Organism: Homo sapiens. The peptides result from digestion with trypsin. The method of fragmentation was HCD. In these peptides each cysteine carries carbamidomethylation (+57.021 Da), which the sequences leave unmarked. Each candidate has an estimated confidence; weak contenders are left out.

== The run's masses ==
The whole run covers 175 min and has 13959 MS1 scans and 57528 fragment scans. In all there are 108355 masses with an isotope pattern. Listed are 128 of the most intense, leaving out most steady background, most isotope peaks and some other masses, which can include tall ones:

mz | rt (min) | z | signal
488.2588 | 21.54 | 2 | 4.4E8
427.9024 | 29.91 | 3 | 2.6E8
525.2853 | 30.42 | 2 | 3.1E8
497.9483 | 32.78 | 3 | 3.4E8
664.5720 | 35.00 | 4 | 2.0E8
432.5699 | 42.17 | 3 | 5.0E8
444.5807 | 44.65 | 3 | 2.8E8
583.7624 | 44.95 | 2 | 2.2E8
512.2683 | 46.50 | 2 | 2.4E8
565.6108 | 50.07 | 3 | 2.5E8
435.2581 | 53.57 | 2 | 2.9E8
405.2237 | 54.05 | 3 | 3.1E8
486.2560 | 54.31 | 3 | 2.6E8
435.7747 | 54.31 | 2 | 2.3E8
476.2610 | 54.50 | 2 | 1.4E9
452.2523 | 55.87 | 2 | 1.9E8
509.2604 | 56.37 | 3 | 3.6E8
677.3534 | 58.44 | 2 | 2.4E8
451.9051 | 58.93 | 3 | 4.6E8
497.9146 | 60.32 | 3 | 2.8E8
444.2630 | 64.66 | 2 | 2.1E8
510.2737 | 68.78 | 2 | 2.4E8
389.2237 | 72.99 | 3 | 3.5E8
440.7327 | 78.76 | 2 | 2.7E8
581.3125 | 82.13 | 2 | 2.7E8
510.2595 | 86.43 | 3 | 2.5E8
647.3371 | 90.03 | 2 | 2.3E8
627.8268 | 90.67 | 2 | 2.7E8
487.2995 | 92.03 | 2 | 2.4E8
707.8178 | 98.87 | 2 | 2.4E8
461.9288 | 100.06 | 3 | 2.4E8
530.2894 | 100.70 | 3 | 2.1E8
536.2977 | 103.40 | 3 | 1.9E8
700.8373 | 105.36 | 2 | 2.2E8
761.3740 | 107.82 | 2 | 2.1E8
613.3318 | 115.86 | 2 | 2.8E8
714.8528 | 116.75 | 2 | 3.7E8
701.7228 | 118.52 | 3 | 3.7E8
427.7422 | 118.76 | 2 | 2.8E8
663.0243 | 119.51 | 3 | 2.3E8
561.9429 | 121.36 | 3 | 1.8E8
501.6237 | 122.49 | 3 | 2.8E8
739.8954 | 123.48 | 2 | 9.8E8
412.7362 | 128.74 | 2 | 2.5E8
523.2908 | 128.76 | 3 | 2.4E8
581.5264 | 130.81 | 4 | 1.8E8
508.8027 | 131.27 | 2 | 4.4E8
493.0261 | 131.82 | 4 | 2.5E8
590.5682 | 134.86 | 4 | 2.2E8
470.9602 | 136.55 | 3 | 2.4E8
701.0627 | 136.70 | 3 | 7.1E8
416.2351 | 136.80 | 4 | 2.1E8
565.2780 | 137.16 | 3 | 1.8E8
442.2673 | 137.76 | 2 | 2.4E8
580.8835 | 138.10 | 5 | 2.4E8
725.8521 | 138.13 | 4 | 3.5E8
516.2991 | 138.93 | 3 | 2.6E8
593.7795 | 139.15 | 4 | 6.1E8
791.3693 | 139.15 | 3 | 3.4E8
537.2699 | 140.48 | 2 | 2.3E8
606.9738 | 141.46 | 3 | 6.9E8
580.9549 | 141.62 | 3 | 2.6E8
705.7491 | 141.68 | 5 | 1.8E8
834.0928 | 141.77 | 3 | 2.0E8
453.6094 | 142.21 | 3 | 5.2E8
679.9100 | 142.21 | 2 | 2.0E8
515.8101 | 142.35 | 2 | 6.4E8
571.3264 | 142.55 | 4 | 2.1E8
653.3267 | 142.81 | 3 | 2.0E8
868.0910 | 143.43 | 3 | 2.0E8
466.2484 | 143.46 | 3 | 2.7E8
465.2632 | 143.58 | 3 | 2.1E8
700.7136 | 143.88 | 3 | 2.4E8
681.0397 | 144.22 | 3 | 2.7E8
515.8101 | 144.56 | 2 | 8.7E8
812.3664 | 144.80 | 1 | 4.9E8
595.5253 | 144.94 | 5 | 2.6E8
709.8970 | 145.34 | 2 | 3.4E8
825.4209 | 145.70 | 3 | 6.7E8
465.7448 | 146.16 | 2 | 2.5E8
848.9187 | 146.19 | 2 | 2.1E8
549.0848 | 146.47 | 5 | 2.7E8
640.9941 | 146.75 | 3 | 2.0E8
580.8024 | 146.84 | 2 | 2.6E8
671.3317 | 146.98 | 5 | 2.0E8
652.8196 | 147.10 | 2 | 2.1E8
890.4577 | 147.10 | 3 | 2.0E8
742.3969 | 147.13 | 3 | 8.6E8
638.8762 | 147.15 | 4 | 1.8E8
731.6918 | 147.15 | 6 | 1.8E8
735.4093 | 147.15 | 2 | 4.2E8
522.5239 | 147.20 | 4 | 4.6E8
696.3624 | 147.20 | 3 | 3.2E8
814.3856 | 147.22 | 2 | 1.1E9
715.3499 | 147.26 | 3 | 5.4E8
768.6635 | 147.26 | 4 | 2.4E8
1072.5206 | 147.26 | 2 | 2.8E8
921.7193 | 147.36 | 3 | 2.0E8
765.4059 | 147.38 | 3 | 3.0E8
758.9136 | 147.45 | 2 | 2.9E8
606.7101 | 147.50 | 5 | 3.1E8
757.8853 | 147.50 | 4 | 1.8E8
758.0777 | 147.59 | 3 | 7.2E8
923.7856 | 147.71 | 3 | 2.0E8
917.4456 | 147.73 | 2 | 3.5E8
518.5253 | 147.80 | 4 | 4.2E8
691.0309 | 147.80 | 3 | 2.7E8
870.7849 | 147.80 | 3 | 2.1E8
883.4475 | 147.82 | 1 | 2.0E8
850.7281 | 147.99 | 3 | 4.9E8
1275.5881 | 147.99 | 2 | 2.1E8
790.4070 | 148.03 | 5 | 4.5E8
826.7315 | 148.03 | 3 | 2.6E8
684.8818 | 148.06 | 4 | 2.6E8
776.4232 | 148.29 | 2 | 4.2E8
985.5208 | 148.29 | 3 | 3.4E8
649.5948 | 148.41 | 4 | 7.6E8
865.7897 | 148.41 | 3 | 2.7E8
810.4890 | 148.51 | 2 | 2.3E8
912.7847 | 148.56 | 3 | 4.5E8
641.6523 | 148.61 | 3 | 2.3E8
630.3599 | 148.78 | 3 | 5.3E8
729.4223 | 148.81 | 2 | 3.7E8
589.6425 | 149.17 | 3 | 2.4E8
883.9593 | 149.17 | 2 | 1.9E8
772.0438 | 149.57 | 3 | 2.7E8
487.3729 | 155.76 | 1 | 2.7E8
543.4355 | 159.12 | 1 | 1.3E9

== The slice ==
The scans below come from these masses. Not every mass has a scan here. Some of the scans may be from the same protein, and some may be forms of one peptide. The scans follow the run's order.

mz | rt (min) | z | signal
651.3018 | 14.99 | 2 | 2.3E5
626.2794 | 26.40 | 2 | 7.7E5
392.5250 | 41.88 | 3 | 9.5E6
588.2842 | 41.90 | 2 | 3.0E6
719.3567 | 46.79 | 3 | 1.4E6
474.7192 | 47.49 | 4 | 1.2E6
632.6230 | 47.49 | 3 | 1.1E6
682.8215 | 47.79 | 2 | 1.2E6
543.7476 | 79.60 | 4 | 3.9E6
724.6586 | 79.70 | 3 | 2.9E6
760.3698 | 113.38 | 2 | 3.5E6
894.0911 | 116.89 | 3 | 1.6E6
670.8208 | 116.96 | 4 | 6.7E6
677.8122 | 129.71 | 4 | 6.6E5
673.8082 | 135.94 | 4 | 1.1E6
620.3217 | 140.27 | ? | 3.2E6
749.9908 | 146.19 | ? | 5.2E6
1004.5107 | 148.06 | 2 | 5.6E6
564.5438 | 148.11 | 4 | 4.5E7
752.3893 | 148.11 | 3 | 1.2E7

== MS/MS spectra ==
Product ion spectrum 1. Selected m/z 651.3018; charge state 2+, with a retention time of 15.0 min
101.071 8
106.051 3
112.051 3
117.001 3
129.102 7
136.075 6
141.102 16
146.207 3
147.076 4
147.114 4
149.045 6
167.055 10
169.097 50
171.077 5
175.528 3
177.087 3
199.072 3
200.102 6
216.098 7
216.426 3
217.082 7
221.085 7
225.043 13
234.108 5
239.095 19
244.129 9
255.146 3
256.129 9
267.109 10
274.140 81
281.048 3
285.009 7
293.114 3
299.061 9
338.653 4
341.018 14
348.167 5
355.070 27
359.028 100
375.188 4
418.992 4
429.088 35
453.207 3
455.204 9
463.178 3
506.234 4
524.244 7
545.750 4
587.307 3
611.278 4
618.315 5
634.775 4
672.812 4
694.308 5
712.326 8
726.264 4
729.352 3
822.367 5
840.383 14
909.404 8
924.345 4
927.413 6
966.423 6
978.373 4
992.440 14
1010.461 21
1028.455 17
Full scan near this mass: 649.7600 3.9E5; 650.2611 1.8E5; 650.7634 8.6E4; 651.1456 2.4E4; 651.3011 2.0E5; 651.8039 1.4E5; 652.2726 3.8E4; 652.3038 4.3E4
Peptide call: HEVSASTQSTPAS (99%)
Source protein: Spectrin beta chain, non-erythrocytic 1 (SPTBN1, Q01082)
Peak identities: 106.051 (y1), 177.087 (y2), 274.140 (y3), 375.188 (y4), 267.109 (b2), 453.207 (b4), 524.244 (b5), 611.278 (b6), 712.326 (b7), 840.383 (b8), 927.413 (b9), 1028.455 (b10), 256.129 (y3-H2O), 348.167 (b3-H2O), 506.234 (b5-H2O), 694.308 (b7-H2O), 822.367 (b8-H2O), 909.404 (b9-H2O), 455.204 (b9-H2O 2+), 1010.461 (b10-H2O), 101.071 (Imm-Q)

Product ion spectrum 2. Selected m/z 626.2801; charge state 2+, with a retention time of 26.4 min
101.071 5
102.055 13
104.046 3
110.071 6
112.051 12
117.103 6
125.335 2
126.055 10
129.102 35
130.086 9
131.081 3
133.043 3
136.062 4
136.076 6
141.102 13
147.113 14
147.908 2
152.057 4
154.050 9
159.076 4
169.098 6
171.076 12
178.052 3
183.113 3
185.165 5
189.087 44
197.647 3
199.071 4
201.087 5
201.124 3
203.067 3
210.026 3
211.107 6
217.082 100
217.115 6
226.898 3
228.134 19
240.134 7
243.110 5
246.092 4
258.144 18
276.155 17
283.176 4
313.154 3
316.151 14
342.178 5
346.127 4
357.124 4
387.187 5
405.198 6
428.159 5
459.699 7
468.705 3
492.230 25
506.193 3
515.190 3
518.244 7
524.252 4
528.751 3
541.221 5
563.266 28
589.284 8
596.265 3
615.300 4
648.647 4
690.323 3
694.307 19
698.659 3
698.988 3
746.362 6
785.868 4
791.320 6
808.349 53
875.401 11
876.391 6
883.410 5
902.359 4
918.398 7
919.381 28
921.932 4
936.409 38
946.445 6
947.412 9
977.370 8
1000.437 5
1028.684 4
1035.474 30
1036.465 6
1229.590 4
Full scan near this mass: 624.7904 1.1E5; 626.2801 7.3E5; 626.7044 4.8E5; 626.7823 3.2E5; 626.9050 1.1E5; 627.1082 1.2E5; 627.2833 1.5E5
Peptide call: SEVQNMASEEK (99%)
Source protein: Isocitrate dehydrogenase [NAD] subunit beta, mitochondrial (IDH3B, O43837)
Peak identities: 147.113 (y1), 276.155 (y2), 405.198 (y3), 492.230 (y4), 563.266 (y5), 694.307 (y6), 808.349 (y7), 936.409 (y8), 468.705 (y8 2+), 1035.474 (y9), 518.244 (y9 2+), 217.082 (b2), 316.151 (b3), 129.102 (y1-H2O), 130.086 (y1-NH3), 258.144 (y2-H2O), 387.187 (y3-H2O), 791.320 (y7-NH3), 918.398 (y8-H2O), 919.381 (y8-NH3), 459.699 (y8-H2O 2+), 199.071 (b2-H2O), 541.221 (b5-NH3), 189.087 (a2), 131.081 (internal AS-CO), 159.076 (internal AS), 228.134 (internal VQ), 243.110 (internal QN), 246.092 (internal NM), 342.178 (internal VQN), 346.127 (internal SEE), 101.071 (Imm-Q), 102.055 (Imm-E)

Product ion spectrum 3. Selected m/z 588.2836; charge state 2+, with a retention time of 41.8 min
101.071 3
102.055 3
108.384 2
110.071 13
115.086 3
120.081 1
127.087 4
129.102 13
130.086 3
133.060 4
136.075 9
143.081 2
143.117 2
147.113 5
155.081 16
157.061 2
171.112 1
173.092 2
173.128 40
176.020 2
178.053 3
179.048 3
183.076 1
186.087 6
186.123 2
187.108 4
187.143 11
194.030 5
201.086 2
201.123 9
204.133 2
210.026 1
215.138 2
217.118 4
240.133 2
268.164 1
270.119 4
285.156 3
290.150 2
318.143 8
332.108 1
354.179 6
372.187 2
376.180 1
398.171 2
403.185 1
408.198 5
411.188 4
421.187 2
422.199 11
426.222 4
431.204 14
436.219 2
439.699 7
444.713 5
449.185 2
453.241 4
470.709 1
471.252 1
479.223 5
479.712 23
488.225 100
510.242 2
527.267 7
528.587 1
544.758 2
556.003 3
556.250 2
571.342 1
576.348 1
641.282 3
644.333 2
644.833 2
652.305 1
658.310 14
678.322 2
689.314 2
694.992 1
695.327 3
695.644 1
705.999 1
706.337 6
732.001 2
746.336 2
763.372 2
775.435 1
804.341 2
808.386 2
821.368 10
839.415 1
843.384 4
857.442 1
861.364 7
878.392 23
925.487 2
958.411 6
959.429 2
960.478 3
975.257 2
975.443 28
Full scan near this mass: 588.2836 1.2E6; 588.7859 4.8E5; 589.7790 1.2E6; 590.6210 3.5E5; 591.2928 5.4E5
Peptide call: SLPGYMTRHN (99%)
Source protein: Isocitrate dehydrogenase [NAD] subunit beta, mitochondrial (IDH3B, O43837)
Peak identities: 133.060 (y1), 270.119 (y2), 426.222 (y3), 527.267 (y4), 658.310 (y5), 821.368 (y6), 411.188 (y6 2+), 878.392 (y7), 439.699 (y7 2+), 975.443 (y8), 488.225 (y8 2+), 201.123 (b2), 510.242 (y4-NH3), 641.282 (y5-NH3), 804.341 (y6-NH3), 861.364 (y7-NH3), 958.411 (y8-NH3), 479.223 (y8-H2O 2+), 479.712 (y8-NH3 2+), 173.128 (a2), 127.087 (internal PG-CO), 155.081 (internal PG), 268.164 (internal LPG), 318.143 (internal PGY), 449.185 (internal PGYM), 706.337 (internal PGYMTR), 110.071 (Imm-H), 136.075 (Imm-Y)

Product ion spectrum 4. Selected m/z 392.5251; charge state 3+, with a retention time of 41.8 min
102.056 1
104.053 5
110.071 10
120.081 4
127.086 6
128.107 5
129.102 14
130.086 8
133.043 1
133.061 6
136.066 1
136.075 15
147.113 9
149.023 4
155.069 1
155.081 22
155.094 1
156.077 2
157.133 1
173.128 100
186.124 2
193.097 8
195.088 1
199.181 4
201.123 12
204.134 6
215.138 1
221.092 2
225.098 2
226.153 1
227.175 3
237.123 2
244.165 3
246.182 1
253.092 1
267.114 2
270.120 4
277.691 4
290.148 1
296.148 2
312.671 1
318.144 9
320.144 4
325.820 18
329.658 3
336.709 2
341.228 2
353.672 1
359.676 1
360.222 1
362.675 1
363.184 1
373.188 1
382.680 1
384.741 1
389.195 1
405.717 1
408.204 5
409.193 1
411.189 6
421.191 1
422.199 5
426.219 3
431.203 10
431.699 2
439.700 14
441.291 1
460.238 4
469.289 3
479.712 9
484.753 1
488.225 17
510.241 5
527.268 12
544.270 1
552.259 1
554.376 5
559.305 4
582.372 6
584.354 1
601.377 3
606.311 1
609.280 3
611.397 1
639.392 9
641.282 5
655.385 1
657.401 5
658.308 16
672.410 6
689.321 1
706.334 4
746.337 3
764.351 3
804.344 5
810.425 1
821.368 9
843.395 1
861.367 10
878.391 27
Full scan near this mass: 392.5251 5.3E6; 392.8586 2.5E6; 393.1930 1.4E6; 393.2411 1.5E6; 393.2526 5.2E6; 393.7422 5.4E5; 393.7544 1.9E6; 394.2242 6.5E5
Same neutral mass as scan 3, at another charge and at about the same time. Shared peaks include scan 3's y3, y4, y5, y6, y6 2+, y7, y7 2+ and y8 2+.
Peptide call: SLPGYMTRHN (99%)
Source protein: Isocitrate dehydrogenase [NAD] subunit beta, mitochondrial (IDH3B, O43837)
Peak identities: 133.061 (y1), 270.120 (y2), 426.219 (y3), 527.268 (y4), 658.308 (y5), 329.658 (y5 2+), 821.368 (y6), 411.189 (y6 2+), 878.391 (y7), 439.700 (y7 2+), 488.225 (y8 2+), 325.820 (y8 3+), 201.123 (b2), 253.092 (y2-NH3), 409.193 (y3-NH3), 510.241 (y4-NH3), 641.282 (y5-NH3), 804.344 (y6-NH3), 861.367 (y7-NH3), 479.712 (y8-NH3 2+), 173.128 (a2), 127.086 (internal PG-CO), 155.081 (internal PG), 193.097 (internal GY-CO), 221.092 (internal GY), 318.144 (internal PGY), 389.195 (internal MTR), 552.259 (internal YMTR), 706.334 (internal PGYMTR), 104.053 (Imm-M), 110.071 (Imm-H), 136.075 (Imm-Y)

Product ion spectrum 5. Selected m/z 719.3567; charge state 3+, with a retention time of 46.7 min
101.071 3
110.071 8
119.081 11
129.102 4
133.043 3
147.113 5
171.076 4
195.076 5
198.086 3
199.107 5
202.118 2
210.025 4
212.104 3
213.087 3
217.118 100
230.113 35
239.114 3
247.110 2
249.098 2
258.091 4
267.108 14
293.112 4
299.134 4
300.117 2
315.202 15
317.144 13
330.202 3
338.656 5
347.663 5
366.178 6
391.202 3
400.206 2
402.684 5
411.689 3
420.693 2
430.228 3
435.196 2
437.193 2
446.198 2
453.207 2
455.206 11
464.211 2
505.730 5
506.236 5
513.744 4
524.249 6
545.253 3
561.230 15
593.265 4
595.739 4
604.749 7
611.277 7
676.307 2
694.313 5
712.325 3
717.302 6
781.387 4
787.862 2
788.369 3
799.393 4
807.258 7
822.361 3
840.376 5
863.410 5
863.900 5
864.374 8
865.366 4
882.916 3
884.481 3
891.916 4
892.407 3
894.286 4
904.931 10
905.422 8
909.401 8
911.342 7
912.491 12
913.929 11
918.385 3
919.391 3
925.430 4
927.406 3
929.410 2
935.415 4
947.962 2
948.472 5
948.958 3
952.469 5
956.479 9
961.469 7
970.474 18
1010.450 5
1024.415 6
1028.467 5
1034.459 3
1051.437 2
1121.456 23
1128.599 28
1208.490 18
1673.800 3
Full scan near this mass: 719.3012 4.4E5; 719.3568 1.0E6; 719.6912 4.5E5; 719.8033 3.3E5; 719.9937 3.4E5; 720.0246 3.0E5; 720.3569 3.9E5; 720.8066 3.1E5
Relative to scan 1, this peptide measures about 854.46 Da heavier. The peaks in common include that scan's b2, b4, b5, b6, b7, b8, b9 and b10. Shifted by that mass: scan 1's y3 to 1128.599 (y11 here).
Peptide call: HEVSASTQSTPASSRAQTLPT (99%)
Source protein: Spectrin beta chain, non-erythrocytic 1 (SPTBN1, Q01082)
Peak identities: 217.118 (y2), 330.202 (y3), 1128.599 (y11), 267.108 (b2), 366.178 (b3), 453.207 (b4), 524.249 (b5), 611.277 (b6), 712.325 (b7), 840.376 (b8), 420.693 (b8 2+), 927.406 (b9), 464.211 (b9 2+), 1028.467 (b10), 863.410 (b17 2+), 913.929 (b18 2+), 970.474 (b19 2+), 199.107 (y2-H2O), 249.098 (b2-H2O), 435.196 (b4-H2O), 506.236 (b5-H2O), 593.265 (b6-H2O), 694.313 (b7-H2O), 347.663 (b7-H2O 2+), 822.361 (b8-H2O), 411.689 (b8-H2O 2+), 909.401 (b9-H2O), 455.206 (b9-H2O 2+), 1010.450 (b10-H2O), 505.730 (b10-H2O 2+), 904.931 (b18-H2O 2+), 905.422 (b18-NH3 2+), 961.469 (b19-H2O 2+), 239.114 (a2), 202.118 (internal TQ-CO), 212.104 (internal TQ-H2O), 230.113 (internal TQ), 299.134 (internal STQ-H2O), 317.144 (internal STQ), 101.071 (Imm-Q), 110.071 (Imm-H)

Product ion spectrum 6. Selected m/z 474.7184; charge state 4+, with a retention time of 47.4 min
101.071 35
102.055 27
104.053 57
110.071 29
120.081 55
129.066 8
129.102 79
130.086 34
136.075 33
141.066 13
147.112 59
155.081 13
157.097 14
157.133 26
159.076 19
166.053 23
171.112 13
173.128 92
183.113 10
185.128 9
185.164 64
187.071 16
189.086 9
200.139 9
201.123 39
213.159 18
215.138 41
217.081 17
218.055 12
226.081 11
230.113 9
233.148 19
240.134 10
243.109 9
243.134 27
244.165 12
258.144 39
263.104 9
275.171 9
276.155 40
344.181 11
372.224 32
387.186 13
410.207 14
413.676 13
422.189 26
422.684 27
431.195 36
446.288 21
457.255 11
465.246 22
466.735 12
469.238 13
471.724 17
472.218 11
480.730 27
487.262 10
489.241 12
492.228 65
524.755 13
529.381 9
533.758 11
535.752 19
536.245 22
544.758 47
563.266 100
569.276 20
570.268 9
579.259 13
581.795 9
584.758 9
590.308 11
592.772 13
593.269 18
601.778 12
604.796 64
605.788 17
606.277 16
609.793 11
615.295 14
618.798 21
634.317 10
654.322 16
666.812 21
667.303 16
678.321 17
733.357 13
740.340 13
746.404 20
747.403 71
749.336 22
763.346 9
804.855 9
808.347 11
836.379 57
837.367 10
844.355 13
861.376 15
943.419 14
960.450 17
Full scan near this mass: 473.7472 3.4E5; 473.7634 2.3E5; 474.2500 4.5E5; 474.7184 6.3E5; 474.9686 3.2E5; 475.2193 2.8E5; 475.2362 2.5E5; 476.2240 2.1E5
Relative to scan 2, the neutral mass is about 644.30 Da heavier. Recurring here: scan 2's y1, y2, y4, y5 and y7. Shifted by that mass: scan 2's b2 to 861.376 (b7 here), b3 to 960.450 (b8 here).
Peptide call: QEHHLSEVQNMASEEK (99%)
Source protein: Isocitrate dehydrogenase [NAD] subunit beta, mitochondrial (IDH3B, O43837)
Peak identities: 147.112 (y1), 276.155 (y2), 492.228 (y4), 563.266 (y5), 808.347 (y7), 861.376 (b7), 431.195 (b7 2+), 960.450 (b8), 480.730 (b8 2+), 544.758 (b9 2+), 601.778 (b10 2+), 667.303 (b11 2+), 129.102 (y1-H2O), 130.086 (y1-NH3), 258.144 (y2-H2O), 387.186 (y3-H2O), 844.355 (b7-NH3), 422.189 (b7-H2O 2+), 422.684 (b7-NH3 2+), 943.419 (b8-NH3), 471.724 (b8-H2O 2+), 472.218 (b8-NH3 2+), 535.752 (b9-H2O 2+), 536.245 (b9-NH3 2+), 592.772 (b10-H2O 2+), 593.269 (b10-NH3 2+), 101.071 (a1), 230.113 (a2), 102.055 (Imm-E), 104.053 (Imm-M), 110.071 (Imm-H)

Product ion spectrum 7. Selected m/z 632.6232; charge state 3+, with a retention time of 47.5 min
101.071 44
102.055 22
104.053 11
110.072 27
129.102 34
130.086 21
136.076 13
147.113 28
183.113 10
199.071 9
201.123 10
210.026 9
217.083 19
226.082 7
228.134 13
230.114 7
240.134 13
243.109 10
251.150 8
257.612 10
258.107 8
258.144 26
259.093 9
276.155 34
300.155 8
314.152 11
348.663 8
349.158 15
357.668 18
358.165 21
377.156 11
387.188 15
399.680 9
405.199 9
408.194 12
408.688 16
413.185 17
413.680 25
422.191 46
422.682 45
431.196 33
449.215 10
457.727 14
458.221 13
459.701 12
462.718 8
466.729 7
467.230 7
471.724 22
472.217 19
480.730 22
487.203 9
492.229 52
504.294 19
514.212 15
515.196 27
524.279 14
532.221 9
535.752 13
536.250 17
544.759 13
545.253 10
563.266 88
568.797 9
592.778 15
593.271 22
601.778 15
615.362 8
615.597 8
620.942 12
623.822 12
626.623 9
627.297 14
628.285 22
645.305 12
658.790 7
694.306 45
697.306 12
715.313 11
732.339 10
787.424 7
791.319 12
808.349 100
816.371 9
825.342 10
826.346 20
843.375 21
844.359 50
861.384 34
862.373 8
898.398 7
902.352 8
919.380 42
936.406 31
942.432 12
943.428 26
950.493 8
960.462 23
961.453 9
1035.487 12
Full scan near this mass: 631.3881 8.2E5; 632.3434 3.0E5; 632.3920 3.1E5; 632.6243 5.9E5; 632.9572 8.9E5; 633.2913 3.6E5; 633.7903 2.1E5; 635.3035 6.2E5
Same neutral mass as scan 6, in a different charge state and at about the same time. Shared peaks include scan 6's b8 2+, b9 2+, b10 2+, y1, y2, y4, y5 and y7.
Peptide call: QEHHLSEVQNMASEEK (99%)
Source protein: Isocitrate dehydrogenase [NAD] subunit beta, mitochondrial (IDH3B, O43837)
Peak identities: 147.113 (y1), 276.155 (y2), 405.199 (y3), 492.229 (y4), 563.266 (y5), 694.306 (y6), 808.349 (y7), 936.406 (y8), 1035.487 (y9), 258.107 (b2), 532.221 (b4), 645.305 (b5), 732.339 (b6), 861.384 (b7), 431.196 (b7 2+), 960.462 (b8), 480.730 (b8 2+), 544.759 (b9 2+), 601.778 (b10 2+), 129.102 (y1-H2O), 130.086 (y1-NH3), 258.144 (y2-H2O), 387.188 (y3-H2O), 545.253 (y5-H2O), 791.319 (y7-NH3), 919.380 (y8-NH3), 459.701 (y8-H2O 2+), 377.156 (b3-H2O), 514.212 (b4-H2O), 515.196 (b4-NH3), 257.612 (b4-H2O 2+), 627.297 (b5-H2O), 628.285 (b5-NH3), 314.152 (b5-H2O 2+), 715.313 (b6-NH3), 357.668 (b6-H2O 2+), 358.165 (b6-NH3 2+), 843.375 (b7-H2O), 844.359 (b7-NH3), 422.191 (b7-H2O 2+), 422.682 (b7-NH3 2+), 942.432 (b8-H2O), 943.428 (b8-NH3), 471.724 (b8-H2O 2+), 472.217 (b8-NH3 2+), 535.752 (b9-H2O 2+), 536.250 (b9-NH3 2+), 592.778 (b10-H2O 2+), 593.271 (b10-NH3 2+), 658.790 (b11-NH3 2+), 101.071 (a1), 230.114 (a2), 626.623 (prec-H2O 3+), 183.113 (internal LS-H2O), 199.071 (internal SE-H2O), 201.123 (internal LS), 217.083 (internal SE), 228.134 (internal VQ), 243.109 (internal QN), 251.150 (internal HL), 259.093 (internal EE), 102.055 (Imm-E), 104.053 (Imm-M), 110.072 (Imm-H)

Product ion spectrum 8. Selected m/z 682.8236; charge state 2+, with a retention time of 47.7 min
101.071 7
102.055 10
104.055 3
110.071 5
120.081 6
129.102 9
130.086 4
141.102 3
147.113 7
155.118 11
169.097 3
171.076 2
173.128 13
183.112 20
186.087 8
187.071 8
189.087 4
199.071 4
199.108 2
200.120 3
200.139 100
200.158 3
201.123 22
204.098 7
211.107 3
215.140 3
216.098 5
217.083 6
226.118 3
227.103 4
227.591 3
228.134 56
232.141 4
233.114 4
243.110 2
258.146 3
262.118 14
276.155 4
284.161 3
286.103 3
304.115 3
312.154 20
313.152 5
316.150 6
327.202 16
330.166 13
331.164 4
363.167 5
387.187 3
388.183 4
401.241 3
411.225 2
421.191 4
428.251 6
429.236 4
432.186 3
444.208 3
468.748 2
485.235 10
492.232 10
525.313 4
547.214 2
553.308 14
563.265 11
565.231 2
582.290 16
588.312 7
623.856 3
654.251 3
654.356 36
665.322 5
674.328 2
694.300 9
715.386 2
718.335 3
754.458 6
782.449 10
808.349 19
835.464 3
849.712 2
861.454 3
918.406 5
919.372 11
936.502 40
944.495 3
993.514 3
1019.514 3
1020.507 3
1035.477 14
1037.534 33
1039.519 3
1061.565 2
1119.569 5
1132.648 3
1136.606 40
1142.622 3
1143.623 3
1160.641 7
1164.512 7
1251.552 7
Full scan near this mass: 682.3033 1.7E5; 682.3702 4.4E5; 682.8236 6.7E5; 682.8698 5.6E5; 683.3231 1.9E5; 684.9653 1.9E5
Relative to scan 2, this peptide measures about 113.09 Da heavier. Shared peaks include that scan's y1, y2, y4, y5, y7 and y9. Shifted by that mass: that scan's b2 to 330.166 (b3 here), b3 to 429.236 (b4 here).
Peptide call: LSEVQNMASEEK (99%)
Source protein: Isocitrate dehydrogenase [NAD] subunit beta, mitochondrial (IDH3B, O43837)
Peak identities: 147.113 (y1), 276.155 (y2), 492.232 (y4), 563.265 (y5), 808.349 (y7), 1035.477 (y9), 1164.512 (y10), 1251.552 (y11), 201.123 (b2), 330.166 (b3), 429.236 (b4), 129.102 (y1-H2O), 130.086 (y1-NH3), 258.146 (y2-H2O), 387.187 (y3-H2O), 918.406 (y8-H2O), 183.112 (b2-H2O), 312.154 (b3-H2O), 411.225 (b4-H2O), 173.128 (a2), 401.241 (a4), 316.150 (internal SEV), 444.208 (internal SEVQ), 101.071 (Imm-Q), 102.055 (Imm-E), 104.055 (Imm-M)

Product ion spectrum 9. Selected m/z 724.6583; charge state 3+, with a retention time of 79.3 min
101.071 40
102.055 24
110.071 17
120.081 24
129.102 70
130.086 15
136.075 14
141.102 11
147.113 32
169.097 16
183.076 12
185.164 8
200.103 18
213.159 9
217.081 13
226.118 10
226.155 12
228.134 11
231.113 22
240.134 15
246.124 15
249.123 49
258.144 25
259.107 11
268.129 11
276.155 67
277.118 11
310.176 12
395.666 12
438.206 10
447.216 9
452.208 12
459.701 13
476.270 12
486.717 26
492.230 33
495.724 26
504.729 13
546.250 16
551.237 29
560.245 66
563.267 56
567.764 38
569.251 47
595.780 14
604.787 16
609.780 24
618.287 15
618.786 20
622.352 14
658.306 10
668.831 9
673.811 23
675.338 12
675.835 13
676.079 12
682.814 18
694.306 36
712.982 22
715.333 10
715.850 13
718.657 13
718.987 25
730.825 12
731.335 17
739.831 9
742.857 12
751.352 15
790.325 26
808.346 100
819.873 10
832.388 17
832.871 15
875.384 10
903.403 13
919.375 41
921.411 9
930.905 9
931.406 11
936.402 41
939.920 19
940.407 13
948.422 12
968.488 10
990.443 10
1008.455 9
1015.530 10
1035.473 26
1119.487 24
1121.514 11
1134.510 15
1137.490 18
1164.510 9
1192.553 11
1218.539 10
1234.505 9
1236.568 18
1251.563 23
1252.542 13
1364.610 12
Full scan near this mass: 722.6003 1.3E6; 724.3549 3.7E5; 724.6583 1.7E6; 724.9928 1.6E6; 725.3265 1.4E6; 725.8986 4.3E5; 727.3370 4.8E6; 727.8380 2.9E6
Compared with scan 7, this peptide measures about 276.11 Da heavier. Recurring here: scan 7's y1, y2, y4, y5, y6, y8 and y9. Shifted by that mass, divided by the ion's charge: that scan's b5 to 921.411 (b7 here), b6 to 1008.455 (b8 here), b7 to 1137.490 (b9 here), b7 2+ to 569.251 (b9 2+ here), b8 to 1236.568 (b10 here).
Peptide call: EFQEHHLSEVQNMASEEK (99%)
Source protein: Isocitrate dehydrogenase [NAD] subunit beta, mitochondrial (IDH3B, O43837)
Peak identities: 147.113 (y1), 276.155 (y2), 492.230 (y4), 563.267 (y5), 694.306 (y6), 936.402 (y8), 1035.473 (y9), 1164.510 (y10), 1251.563 (y11), 751.352 (y13 2+), 819.873 (y14 2+), 948.422 (y16 2+), 277.118 (b2), 808.346 (b6), 921.411 (b7), 1008.455 (b8), 504.729 (b8 2+), 1137.490 (b9), 569.251 (b9 2+), 1236.568 (b10), 618.786 (b10 2+), 1364.610 (b11), 682.814 (b11 2+), 739.831 (b12 2+), 129.102 (y1-H2O), 130.086 (y1-NH3), 258.144 (y2-H2O), 546.250 (y5-NH3), 919.375 (y8-NH3), 459.701 (y8-H2O 2+), 1234.505 (y11-NH3), 259.107 (b2-H2O), 790.325 (b6-H2O), 395.666 (b6-H2O 2+), 903.403 (b7-H2O), 452.208 (b7-H2O 2+), 990.443 (b8-H2O), 495.724 (b8-H2O 2+), 1119.487 (b9-H2O), 560.245 (b9-H2O 2+), 1218.539 (b10-H2O), 609.780 (b10-H2O 2+), 673.811 (b11-H2O 2+), 730.825 (b12-H2O 2+), 731.335 (b12-NH3 2+), 875.384 (b15-H2O 2+), 939.920 (b16-H2O 2+), 940.407 (b16-NH3 2+), 102.055 (a1), 249.123 (a2), 718.657 (prec-H2O 3+), 718.987 (prec-NH3 3+), 217.081 (internal SE), 228.134 (internal VQ), 101.071 (Imm-Q), 110.071 (Imm-H), 120.081 (Imm-F)

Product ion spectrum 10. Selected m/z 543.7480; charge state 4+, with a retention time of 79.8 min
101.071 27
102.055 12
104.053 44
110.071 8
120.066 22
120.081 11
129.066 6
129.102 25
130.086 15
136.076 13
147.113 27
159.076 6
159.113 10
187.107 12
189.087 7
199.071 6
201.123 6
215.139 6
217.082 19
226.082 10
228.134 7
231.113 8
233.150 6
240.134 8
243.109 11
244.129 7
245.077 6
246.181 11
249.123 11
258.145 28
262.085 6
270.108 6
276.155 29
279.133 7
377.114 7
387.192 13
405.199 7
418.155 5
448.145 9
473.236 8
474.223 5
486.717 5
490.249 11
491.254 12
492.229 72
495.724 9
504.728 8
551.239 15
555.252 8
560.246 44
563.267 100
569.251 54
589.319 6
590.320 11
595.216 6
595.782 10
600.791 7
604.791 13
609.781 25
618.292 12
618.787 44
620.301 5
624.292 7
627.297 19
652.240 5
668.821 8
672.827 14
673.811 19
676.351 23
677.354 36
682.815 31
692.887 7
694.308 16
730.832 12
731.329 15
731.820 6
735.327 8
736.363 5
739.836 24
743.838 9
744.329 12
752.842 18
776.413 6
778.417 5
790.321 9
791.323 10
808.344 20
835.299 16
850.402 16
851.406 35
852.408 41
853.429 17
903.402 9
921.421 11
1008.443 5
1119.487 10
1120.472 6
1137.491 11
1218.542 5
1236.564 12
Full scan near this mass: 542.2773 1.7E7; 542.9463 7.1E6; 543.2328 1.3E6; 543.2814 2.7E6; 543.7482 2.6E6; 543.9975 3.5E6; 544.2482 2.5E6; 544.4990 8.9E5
The same neutral mass as scan 9, at another charge. The peaks in common include scan 9's b10 2+, b11 2+, b12 2+, y1, y2, y4, y5 and y6.
Peptide call: EFQEHHLSEVQNMASEEK (99%)
Source protein: Isocitrate dehydrogenase [NAD] subunit beta, mitochondrial (IDH3B, O43837)
Peak identities: 147.113 (y1), 276.155 (y2), 405.199 (y3), 492.229 (y4), 563.267 (y5), 694.308 (y6), 808.344 (b6), 921.421 (b7), 504.728 (b8 2+), 1137.491 (b9), 569.251 (b9 2+), 1236.564 (b10), 618.787 (b10 2+), 682.815 (b11 2+), 739.836 (b12 2+), 129.102 (y1-H2O), 130.086 (y1-NH3), 258.145 (y2-H2O), 387.192 (y3-H2O), 474.223 (y4-H2O), 790.321 (b6-H2O), 903.402 (b7-H2O), 495.724 (b8-H2O 2+), 1119.487 (b9-H2O), 1120.472 (b9-NH3), 560.246 (b9-H2O 2+), 1218.542 (b10-H2O), 609.781 (b10-H2O 2+), 673.811 (b11-H2O 2+), 730.832 (b12-H2O 2+), 731.329 (b12-NH3 2+), 102.055 (a1), 249.123 (a2), 159.076 (internal AS), 189.087 (internal SE-CO), 199.071 (internal SE-H2O), 201.123 (internal LS), 217.082 (internal SE), 228.134 (internal VQ), 243.109 (internal QN), 101.071 (Imm-Q), 104.053 (Imm-M), 110.071 (Imm-H), 120.081 (Imm-F)

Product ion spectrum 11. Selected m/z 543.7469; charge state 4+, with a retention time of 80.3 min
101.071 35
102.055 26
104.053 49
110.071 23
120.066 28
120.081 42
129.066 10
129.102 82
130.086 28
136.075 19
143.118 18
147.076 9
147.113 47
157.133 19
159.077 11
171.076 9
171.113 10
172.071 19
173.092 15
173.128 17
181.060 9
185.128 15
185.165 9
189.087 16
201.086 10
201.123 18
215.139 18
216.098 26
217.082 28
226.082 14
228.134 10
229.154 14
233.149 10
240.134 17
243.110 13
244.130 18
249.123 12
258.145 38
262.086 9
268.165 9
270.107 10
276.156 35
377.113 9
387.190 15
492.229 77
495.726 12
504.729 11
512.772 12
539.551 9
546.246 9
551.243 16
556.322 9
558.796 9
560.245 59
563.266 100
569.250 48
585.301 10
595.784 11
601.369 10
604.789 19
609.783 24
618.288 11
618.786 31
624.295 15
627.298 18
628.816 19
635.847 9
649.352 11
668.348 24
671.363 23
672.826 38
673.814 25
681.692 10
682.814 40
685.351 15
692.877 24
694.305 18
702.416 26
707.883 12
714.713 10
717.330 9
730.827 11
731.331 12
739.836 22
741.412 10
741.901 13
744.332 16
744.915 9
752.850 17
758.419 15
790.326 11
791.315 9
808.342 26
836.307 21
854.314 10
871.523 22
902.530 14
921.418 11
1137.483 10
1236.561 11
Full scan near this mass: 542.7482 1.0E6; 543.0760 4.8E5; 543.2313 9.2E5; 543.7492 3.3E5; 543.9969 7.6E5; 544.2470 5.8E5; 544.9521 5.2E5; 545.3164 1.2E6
The same precursor as scan 10. Shared peaks include that scan's b10 2+, b11 2+, b12 2+, y1, y2, y4, y5 and y6.
Peptide call: EFQEHHLSEVQNMASEEK (99%)
Source protein: Isocitrate dehydrogenase [NAD] subunit beta, mitochondrial (IDH3B, O43837)
Peak identities: 147.113 (y1), 276.156 (y2), 492.229 (y4), 563.266 (y5), 694.305 (y6), 808.342 (b6), 921.418 (b7), 504.729 (b8 2+), 1137.483 (b9), 569.250 (b9 2+), 1236.561 (b10), 618.786 (b10 2+), 682.814 (b11 2+), 739.836 (b12 2+), 129.102 (y1-H2O), 130.086 (y1-NH3), 258.145 (y2-H2O), 387.190 (y3-H2O), 790.326 (b6-H2O), 791.315 (b6-NH3), 495.726 (b8-H2O 2+), 560.245 (b9-H2O 2+), 609.783 (b10-H2O 2+), 673.814 (b11-H2O 2+), 730.827 (b12-H2O 2+), 102.055 (a1), 249.123 (a2), 159.077 (internal AS), 173.128 (internal LS-CO), 189.087 (internal SE-CO), 201.123 (internal LS), 217.082 (internal SE), 228.134 (internal VQ), 243.110 (internal QN), 101.071 (Imm-Q), 104.053 (Imm-M), 110.071 (Imm-H), 120.081 (Imm-F), 731.331 (b12-H2O 2+ M+1)

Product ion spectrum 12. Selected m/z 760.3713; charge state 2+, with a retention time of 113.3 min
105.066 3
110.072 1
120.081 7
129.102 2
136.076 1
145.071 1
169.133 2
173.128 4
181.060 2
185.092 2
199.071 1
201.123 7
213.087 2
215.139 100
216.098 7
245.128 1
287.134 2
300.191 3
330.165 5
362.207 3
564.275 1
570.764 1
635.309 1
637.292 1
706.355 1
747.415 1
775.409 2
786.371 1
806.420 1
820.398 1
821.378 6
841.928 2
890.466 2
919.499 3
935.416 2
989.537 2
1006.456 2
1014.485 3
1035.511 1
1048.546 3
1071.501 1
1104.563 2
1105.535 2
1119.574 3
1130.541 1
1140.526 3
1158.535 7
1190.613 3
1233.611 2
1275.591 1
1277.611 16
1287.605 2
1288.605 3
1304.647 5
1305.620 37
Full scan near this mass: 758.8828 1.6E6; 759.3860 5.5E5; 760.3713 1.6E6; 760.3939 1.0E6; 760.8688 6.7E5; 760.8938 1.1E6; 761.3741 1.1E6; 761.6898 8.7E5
Peptide call: SQAEDVRVEGSFPV (99%)
Source protein: Isocitrate dehydrogenase [NAD] subunit beta, mitochondrial (IDH3B, O43837)
Peak identities: 215.139 (y2), 362.207 (y3), 635.309 (y6), 890.466 (y8), 989.537 (y9), 1104.563 (y10), 1233.611 (y11), 1304.647 (y12), 216.098 (b2), 287.134 (b3), 786.371 (b7), 1014.485 (b9), 1071.501 (b10), 1158.535 (b11), 199.071 (b2-NH3), 1140.526 (b11-H2O), 570.764 (b11-H2O 2+), 1287.605 (b12-H2O), 1130.541 (a11), 245.128 (internal FP), 120.081 (Imm-F), 1288.605 (b12-H2O M+1)

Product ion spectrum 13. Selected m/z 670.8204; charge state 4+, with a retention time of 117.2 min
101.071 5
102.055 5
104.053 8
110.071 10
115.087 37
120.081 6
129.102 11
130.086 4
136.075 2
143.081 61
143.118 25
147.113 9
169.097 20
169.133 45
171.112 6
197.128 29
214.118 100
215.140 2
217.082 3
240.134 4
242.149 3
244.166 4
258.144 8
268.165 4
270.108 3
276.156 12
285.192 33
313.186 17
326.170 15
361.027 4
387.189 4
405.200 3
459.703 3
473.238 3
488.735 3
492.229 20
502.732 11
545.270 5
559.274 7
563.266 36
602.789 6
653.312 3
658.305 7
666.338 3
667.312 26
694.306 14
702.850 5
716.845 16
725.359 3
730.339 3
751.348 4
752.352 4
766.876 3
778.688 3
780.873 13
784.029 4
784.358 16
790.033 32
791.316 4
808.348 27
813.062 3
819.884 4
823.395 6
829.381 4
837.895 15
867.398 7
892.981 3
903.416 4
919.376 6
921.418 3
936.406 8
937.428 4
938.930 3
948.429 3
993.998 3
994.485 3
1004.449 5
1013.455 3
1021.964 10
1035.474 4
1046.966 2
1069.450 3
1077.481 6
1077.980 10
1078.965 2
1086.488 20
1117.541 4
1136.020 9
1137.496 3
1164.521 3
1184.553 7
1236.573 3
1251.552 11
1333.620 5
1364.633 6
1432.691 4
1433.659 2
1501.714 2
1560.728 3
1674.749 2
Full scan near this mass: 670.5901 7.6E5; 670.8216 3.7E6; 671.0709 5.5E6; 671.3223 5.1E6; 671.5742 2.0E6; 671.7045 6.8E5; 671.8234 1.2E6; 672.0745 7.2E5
Relative to scan 10, the neutral mass is about 508.29 Da heavier. Recurring here: that scan's y1, y2, y3, y4, y5 and y6. Moved by the same mass, divided by the ion's charge: scan 10's b9 2+ to 823.395 (b15 2+ here).
Peptide call: AAAVPVEFQEHHLSEVQNMASEEK (99%)
Source protein: Isocitrate dehydrogenase [NAD] subunit beta, mitochondrial (IDH3B, O43837)
Peak identities: 147.113 (y1), 276.156 (y2), 405.200 (y3), 492.229 (y4), 563.266 (y5), 694.306 (y6), 808.348 (y7), 936.406 (y8), 1035.474 (y9), 1164.521 (y10), 1251.552 (y11), 1364.633 (y12), 751.348 (y13 2+), 819.884 (y14 2+), 948.429 (y16 2+), 1021.964 (y17 2+), 1086.488 (y18 2+), 1136.020 (y19 2+), 1184.553 (y20 2+), 790.033 (y20 3+), 143.081 (b2), 214.118 (b3), 313.186 (b4), 823.395 (b15 2+), 129.102 (y1-H2O), 130.086 (y1-NH3), 258.144 (y2-H2O), 387.189 (y3-H2O), 791.316 (y7-NH3), 919.376 (y8-NH3), 459.703 (y8-H2O 2+), 1013.455 (y17-NH3 2+), 1077.481 (y18-H2O 2+), 1077.980 (y18-NH3 2+), 115.087 (a2), 285.192 (a4), 143.118 (internal AV-CO), 169.133 (internal VP-CO), 171.112 (internal AV), 197.128 (internal VP), 217.082 (internal SE), 242.149 (internal AAV), 268.165 (internal AVP), 326.170 (internal PVE), 473.238 (internal PVEF), 730.339 (internal PVEFQE), 101.071 (Imm-Q), 102.055 (Imm-E), 104.053 (Imm-M), 110.071 (Imm-H), 120.081 (Imm-F)

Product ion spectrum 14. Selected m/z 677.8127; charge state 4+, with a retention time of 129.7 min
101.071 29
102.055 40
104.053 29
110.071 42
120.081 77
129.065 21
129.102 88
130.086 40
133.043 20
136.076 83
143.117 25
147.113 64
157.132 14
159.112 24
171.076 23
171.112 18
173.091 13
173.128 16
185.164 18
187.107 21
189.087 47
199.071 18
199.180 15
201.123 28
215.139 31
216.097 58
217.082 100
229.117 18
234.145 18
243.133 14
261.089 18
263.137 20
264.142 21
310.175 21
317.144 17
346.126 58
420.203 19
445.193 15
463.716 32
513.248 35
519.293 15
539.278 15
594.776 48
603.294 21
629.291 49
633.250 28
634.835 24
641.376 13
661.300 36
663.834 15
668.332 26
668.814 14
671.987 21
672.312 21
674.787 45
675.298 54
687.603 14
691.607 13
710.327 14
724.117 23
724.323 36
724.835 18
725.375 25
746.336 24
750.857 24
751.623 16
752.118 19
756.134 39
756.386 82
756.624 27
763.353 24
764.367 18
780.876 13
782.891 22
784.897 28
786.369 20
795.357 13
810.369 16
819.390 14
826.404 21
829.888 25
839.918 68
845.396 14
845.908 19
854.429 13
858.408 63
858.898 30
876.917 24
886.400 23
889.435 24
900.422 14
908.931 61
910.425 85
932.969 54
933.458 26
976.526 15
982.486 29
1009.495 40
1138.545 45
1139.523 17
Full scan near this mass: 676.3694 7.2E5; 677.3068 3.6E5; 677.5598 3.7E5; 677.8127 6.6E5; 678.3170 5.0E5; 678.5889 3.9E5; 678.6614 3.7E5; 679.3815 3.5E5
Peptide call: ASSRSWHNVYCVINNQEM(ox)GFYK picked at isotope +2 (85%)
Source protein: Spectrin beta chain, non-erythrocytic 1 (SPTBN1, Q01082)
Peak identities: 147.113 (y1), 310.175 (y2), 661.300 (y5), 463.716 (b8 2+), 513.248 (b9 2+), 594.776 (b10 2+), 674.787 (b11 2+), 724.323 (b12 2+), 780.876 (b13 2+), 129.102 (y1-H2O), 130.086 (y1-NH3), 795.357 (b7-NH3), 886.400 (b15-NH3 2+), 101.071 (Imm-Q), 102.055 (Imm-E), 104.053 (Imm-M), 110.071 (Imm-H), 120.081 (Imm-F), 133.043 (Imm-C(cam)), 136.076 (Imm-Y)

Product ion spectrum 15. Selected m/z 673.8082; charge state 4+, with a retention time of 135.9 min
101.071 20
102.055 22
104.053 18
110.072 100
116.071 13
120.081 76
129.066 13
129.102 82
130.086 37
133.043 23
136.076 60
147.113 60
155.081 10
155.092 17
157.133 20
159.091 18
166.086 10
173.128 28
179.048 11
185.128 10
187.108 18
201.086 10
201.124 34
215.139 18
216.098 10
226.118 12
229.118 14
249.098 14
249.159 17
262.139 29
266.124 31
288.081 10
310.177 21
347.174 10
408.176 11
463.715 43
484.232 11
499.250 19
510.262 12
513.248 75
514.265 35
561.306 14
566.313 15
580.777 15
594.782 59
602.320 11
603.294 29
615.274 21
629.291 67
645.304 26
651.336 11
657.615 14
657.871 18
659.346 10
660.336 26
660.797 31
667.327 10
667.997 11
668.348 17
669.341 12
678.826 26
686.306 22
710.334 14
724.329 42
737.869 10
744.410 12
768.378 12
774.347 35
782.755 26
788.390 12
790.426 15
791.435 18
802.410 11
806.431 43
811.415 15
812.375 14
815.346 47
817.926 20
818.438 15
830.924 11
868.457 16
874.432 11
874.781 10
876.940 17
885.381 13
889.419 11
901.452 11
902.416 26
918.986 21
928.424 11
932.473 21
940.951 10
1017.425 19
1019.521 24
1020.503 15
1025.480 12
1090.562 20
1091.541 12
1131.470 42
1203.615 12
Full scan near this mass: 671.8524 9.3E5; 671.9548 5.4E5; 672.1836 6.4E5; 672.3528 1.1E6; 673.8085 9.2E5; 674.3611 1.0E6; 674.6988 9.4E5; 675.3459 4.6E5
Peptide call: ASSRSWHNVYCVINN(deam)QEMGFYK picked at isotope +1 (75%); alternatively ASSRSWHNVYCVIN(deam)NQEMGFYK picked at isotope +1 (15%)
Source protein: Spectrin beta chain, non-erythrocytic 1 (SPTBN1, Q01082)
Peak identities for the first candidate: 147.113 (y1), 310.177 (y2), 514.265 (y4), 645.304 (y5), 774.347 (y6), 902.416 (y7), 1017.425 (y8), 1131.470 (y9), 812.375 (b7), 463.715 (b8 2+), 1025.480 (b9), 513.248 (b9 2+), 594.782 (b10 2+), 724.329 (b12 2+), 129.102 (y1-H2O), 130.086 (y1-NH3), 885.381 (y7-NH3), 101.071 (Imm-Q), 102.055 (Imm-E), 104.053 (Imm-M), 110.072 (Imm-H), 120.081 (Imm-F), 133.043 (Imm-C(cam)), 136.076 (Imm-Y), 159.091 (Imm-W)

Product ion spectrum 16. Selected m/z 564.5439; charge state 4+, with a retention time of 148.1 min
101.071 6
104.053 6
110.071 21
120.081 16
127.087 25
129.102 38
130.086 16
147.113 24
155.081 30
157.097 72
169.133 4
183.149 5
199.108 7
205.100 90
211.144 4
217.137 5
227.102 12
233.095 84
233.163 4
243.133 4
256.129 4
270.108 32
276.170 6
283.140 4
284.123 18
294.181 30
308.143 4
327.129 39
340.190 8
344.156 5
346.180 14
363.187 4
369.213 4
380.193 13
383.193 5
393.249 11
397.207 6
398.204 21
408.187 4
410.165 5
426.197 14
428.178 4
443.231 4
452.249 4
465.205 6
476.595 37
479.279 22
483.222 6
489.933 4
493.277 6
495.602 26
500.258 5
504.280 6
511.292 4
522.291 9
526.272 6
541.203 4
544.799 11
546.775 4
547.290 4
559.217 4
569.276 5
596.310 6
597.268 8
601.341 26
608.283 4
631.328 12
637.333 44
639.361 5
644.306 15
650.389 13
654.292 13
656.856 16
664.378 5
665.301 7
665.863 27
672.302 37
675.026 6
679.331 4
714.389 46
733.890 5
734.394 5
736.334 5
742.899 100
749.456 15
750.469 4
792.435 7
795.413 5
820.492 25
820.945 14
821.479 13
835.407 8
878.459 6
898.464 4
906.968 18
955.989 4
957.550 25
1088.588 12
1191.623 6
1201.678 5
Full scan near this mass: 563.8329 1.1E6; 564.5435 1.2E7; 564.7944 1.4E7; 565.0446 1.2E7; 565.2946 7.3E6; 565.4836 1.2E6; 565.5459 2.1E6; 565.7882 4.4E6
Peptide call: TMLPGDGVGPELMHAVKEVFK (99%)
Source protein: Isocitrate dehydrogenase [NAD] subunit beta, mitochondrial (IDH3B, O43837)
Peak identities: 147.113 (y1), 294.181 (y2), 393.249 (y3), 522.291 (y4), 650.389 (y5), 749.456 (y6), 820.492 (y7), 957.550 (y8), 479.279 (y8 2+), 1088.588 (y9), 544.799 (y9 2+), 1201.678 (y10), 601.341 (y10 2+), 665.863 (y11 2+), 714.389 (y12 2+), 476.595 (y12 3+), 742.899 (y13 2+), 495.602 (y13 3+), 792.435 (y14 2+), 820.945 (y15 2+), 878.459 (y16 2+), 906.968 (y17 2+), 637.333 (y18 3+), 675.026 (y19 3+), 233.095 (b2), 346.180 (b3), 443.231 (b4), 500.258 (b5), 672.302 (b7), 129.102 (y1-H2O), 130.086 (y1-NH3), 276.170 (y2-H2O), 504.280 (y4-H2O), 656.856 (y11-H2O 2+), 733.890 (y13-H2O 2+), 597.268 (b6-H2O), 654.292 (b7-H2O), 205.100 (a2), 644.306 (a7), 127.087 (internal PG-CO), 155.081 (internal PG), 157.097 (internal GV), 183.149 (internal LP-CO), 199.108 (internal PE-CO), 211.144 (internal LP), 227.102 (internal PE), 243.133 (internal EL), 270.108 (internal PGD), 284.123 (internal GPE), 327.129 (internal PGDG), 383.193 (internal LPGD), 397.207 (internal GPEL), 426.197 (internal PGDGV), 483.222 (internal PGDGVG), 608.283 (internal PELMH), 104.053 (Imm-M), 110.071 (Imm-H), 120.081 (Imm-F), 734.394 (y13-H2O 2+ M+1)

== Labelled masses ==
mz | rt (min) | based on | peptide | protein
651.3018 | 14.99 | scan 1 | HEVSASTQSTPAS | SPTBN1
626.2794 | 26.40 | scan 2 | SEVQNMASEEK | IDH3B
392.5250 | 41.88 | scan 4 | SLPGYMTRHN | IDH3B
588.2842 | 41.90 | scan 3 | SLPGYMTRHN | IDH3B
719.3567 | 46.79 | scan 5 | HEVSASTQSTPASSRAQTLPT | SPTBN1
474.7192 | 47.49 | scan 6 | QEHHLSEVQNMASEEK | IDH3B
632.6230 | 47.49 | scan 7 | QEHHLSEVQNMASEEK | IDH3B
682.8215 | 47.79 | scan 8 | LSEVQNMASEEK | IDH3B
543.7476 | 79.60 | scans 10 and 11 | EFQEHHLSEVQNMASEEK | IDH3B
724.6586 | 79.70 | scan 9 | EFQEHHLSEVQNMASEEK | IDH3B
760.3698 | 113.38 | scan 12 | SQAEDVRVEGSFPV | IDH3B
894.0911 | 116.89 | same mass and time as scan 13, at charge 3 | AAAVPVEFQEHHLSEVQNMASEEK | IDH3B
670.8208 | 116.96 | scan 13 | AAAVPVEFQEHHLSEVQNMASEEK | IDH3B
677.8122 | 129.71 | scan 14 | ASSRSWHNVYCVINNQEM(ox)GFYK picked at isotope +2 | SPTBN1
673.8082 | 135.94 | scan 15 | ASSRSWHNVYCVINN(deam)QEMGFYK picked at isotope +1 (uncertain) | SPTBN1
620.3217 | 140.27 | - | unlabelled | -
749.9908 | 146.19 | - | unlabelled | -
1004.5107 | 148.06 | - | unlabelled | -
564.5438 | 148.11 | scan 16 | TMLPGDGVGPELMHAVKEVFK | IDH3B
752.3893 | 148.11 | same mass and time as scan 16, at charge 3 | TMLPGDGVGPELMHAVKEVFK | IDH3B

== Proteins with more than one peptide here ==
- Scans 1, 5, 14 and 15: 3 peptides of Spectrin beta chain, non-erythrocytic 1 (SPTBN1, Q01082). These scans cover residues 2217-2238 and 2311-2331 of its 2364 residues.
- Scans 2, 3, 4, 6, 7, 8, 9, 10, 11, 12, 13 and 16: 8 peptides of Isocitrate dehydrogenase [NAD] subunit beta, mitochondrial (IDH3B, O43837). These scans cover residues 38-96 and 147-156 of its 385 residues.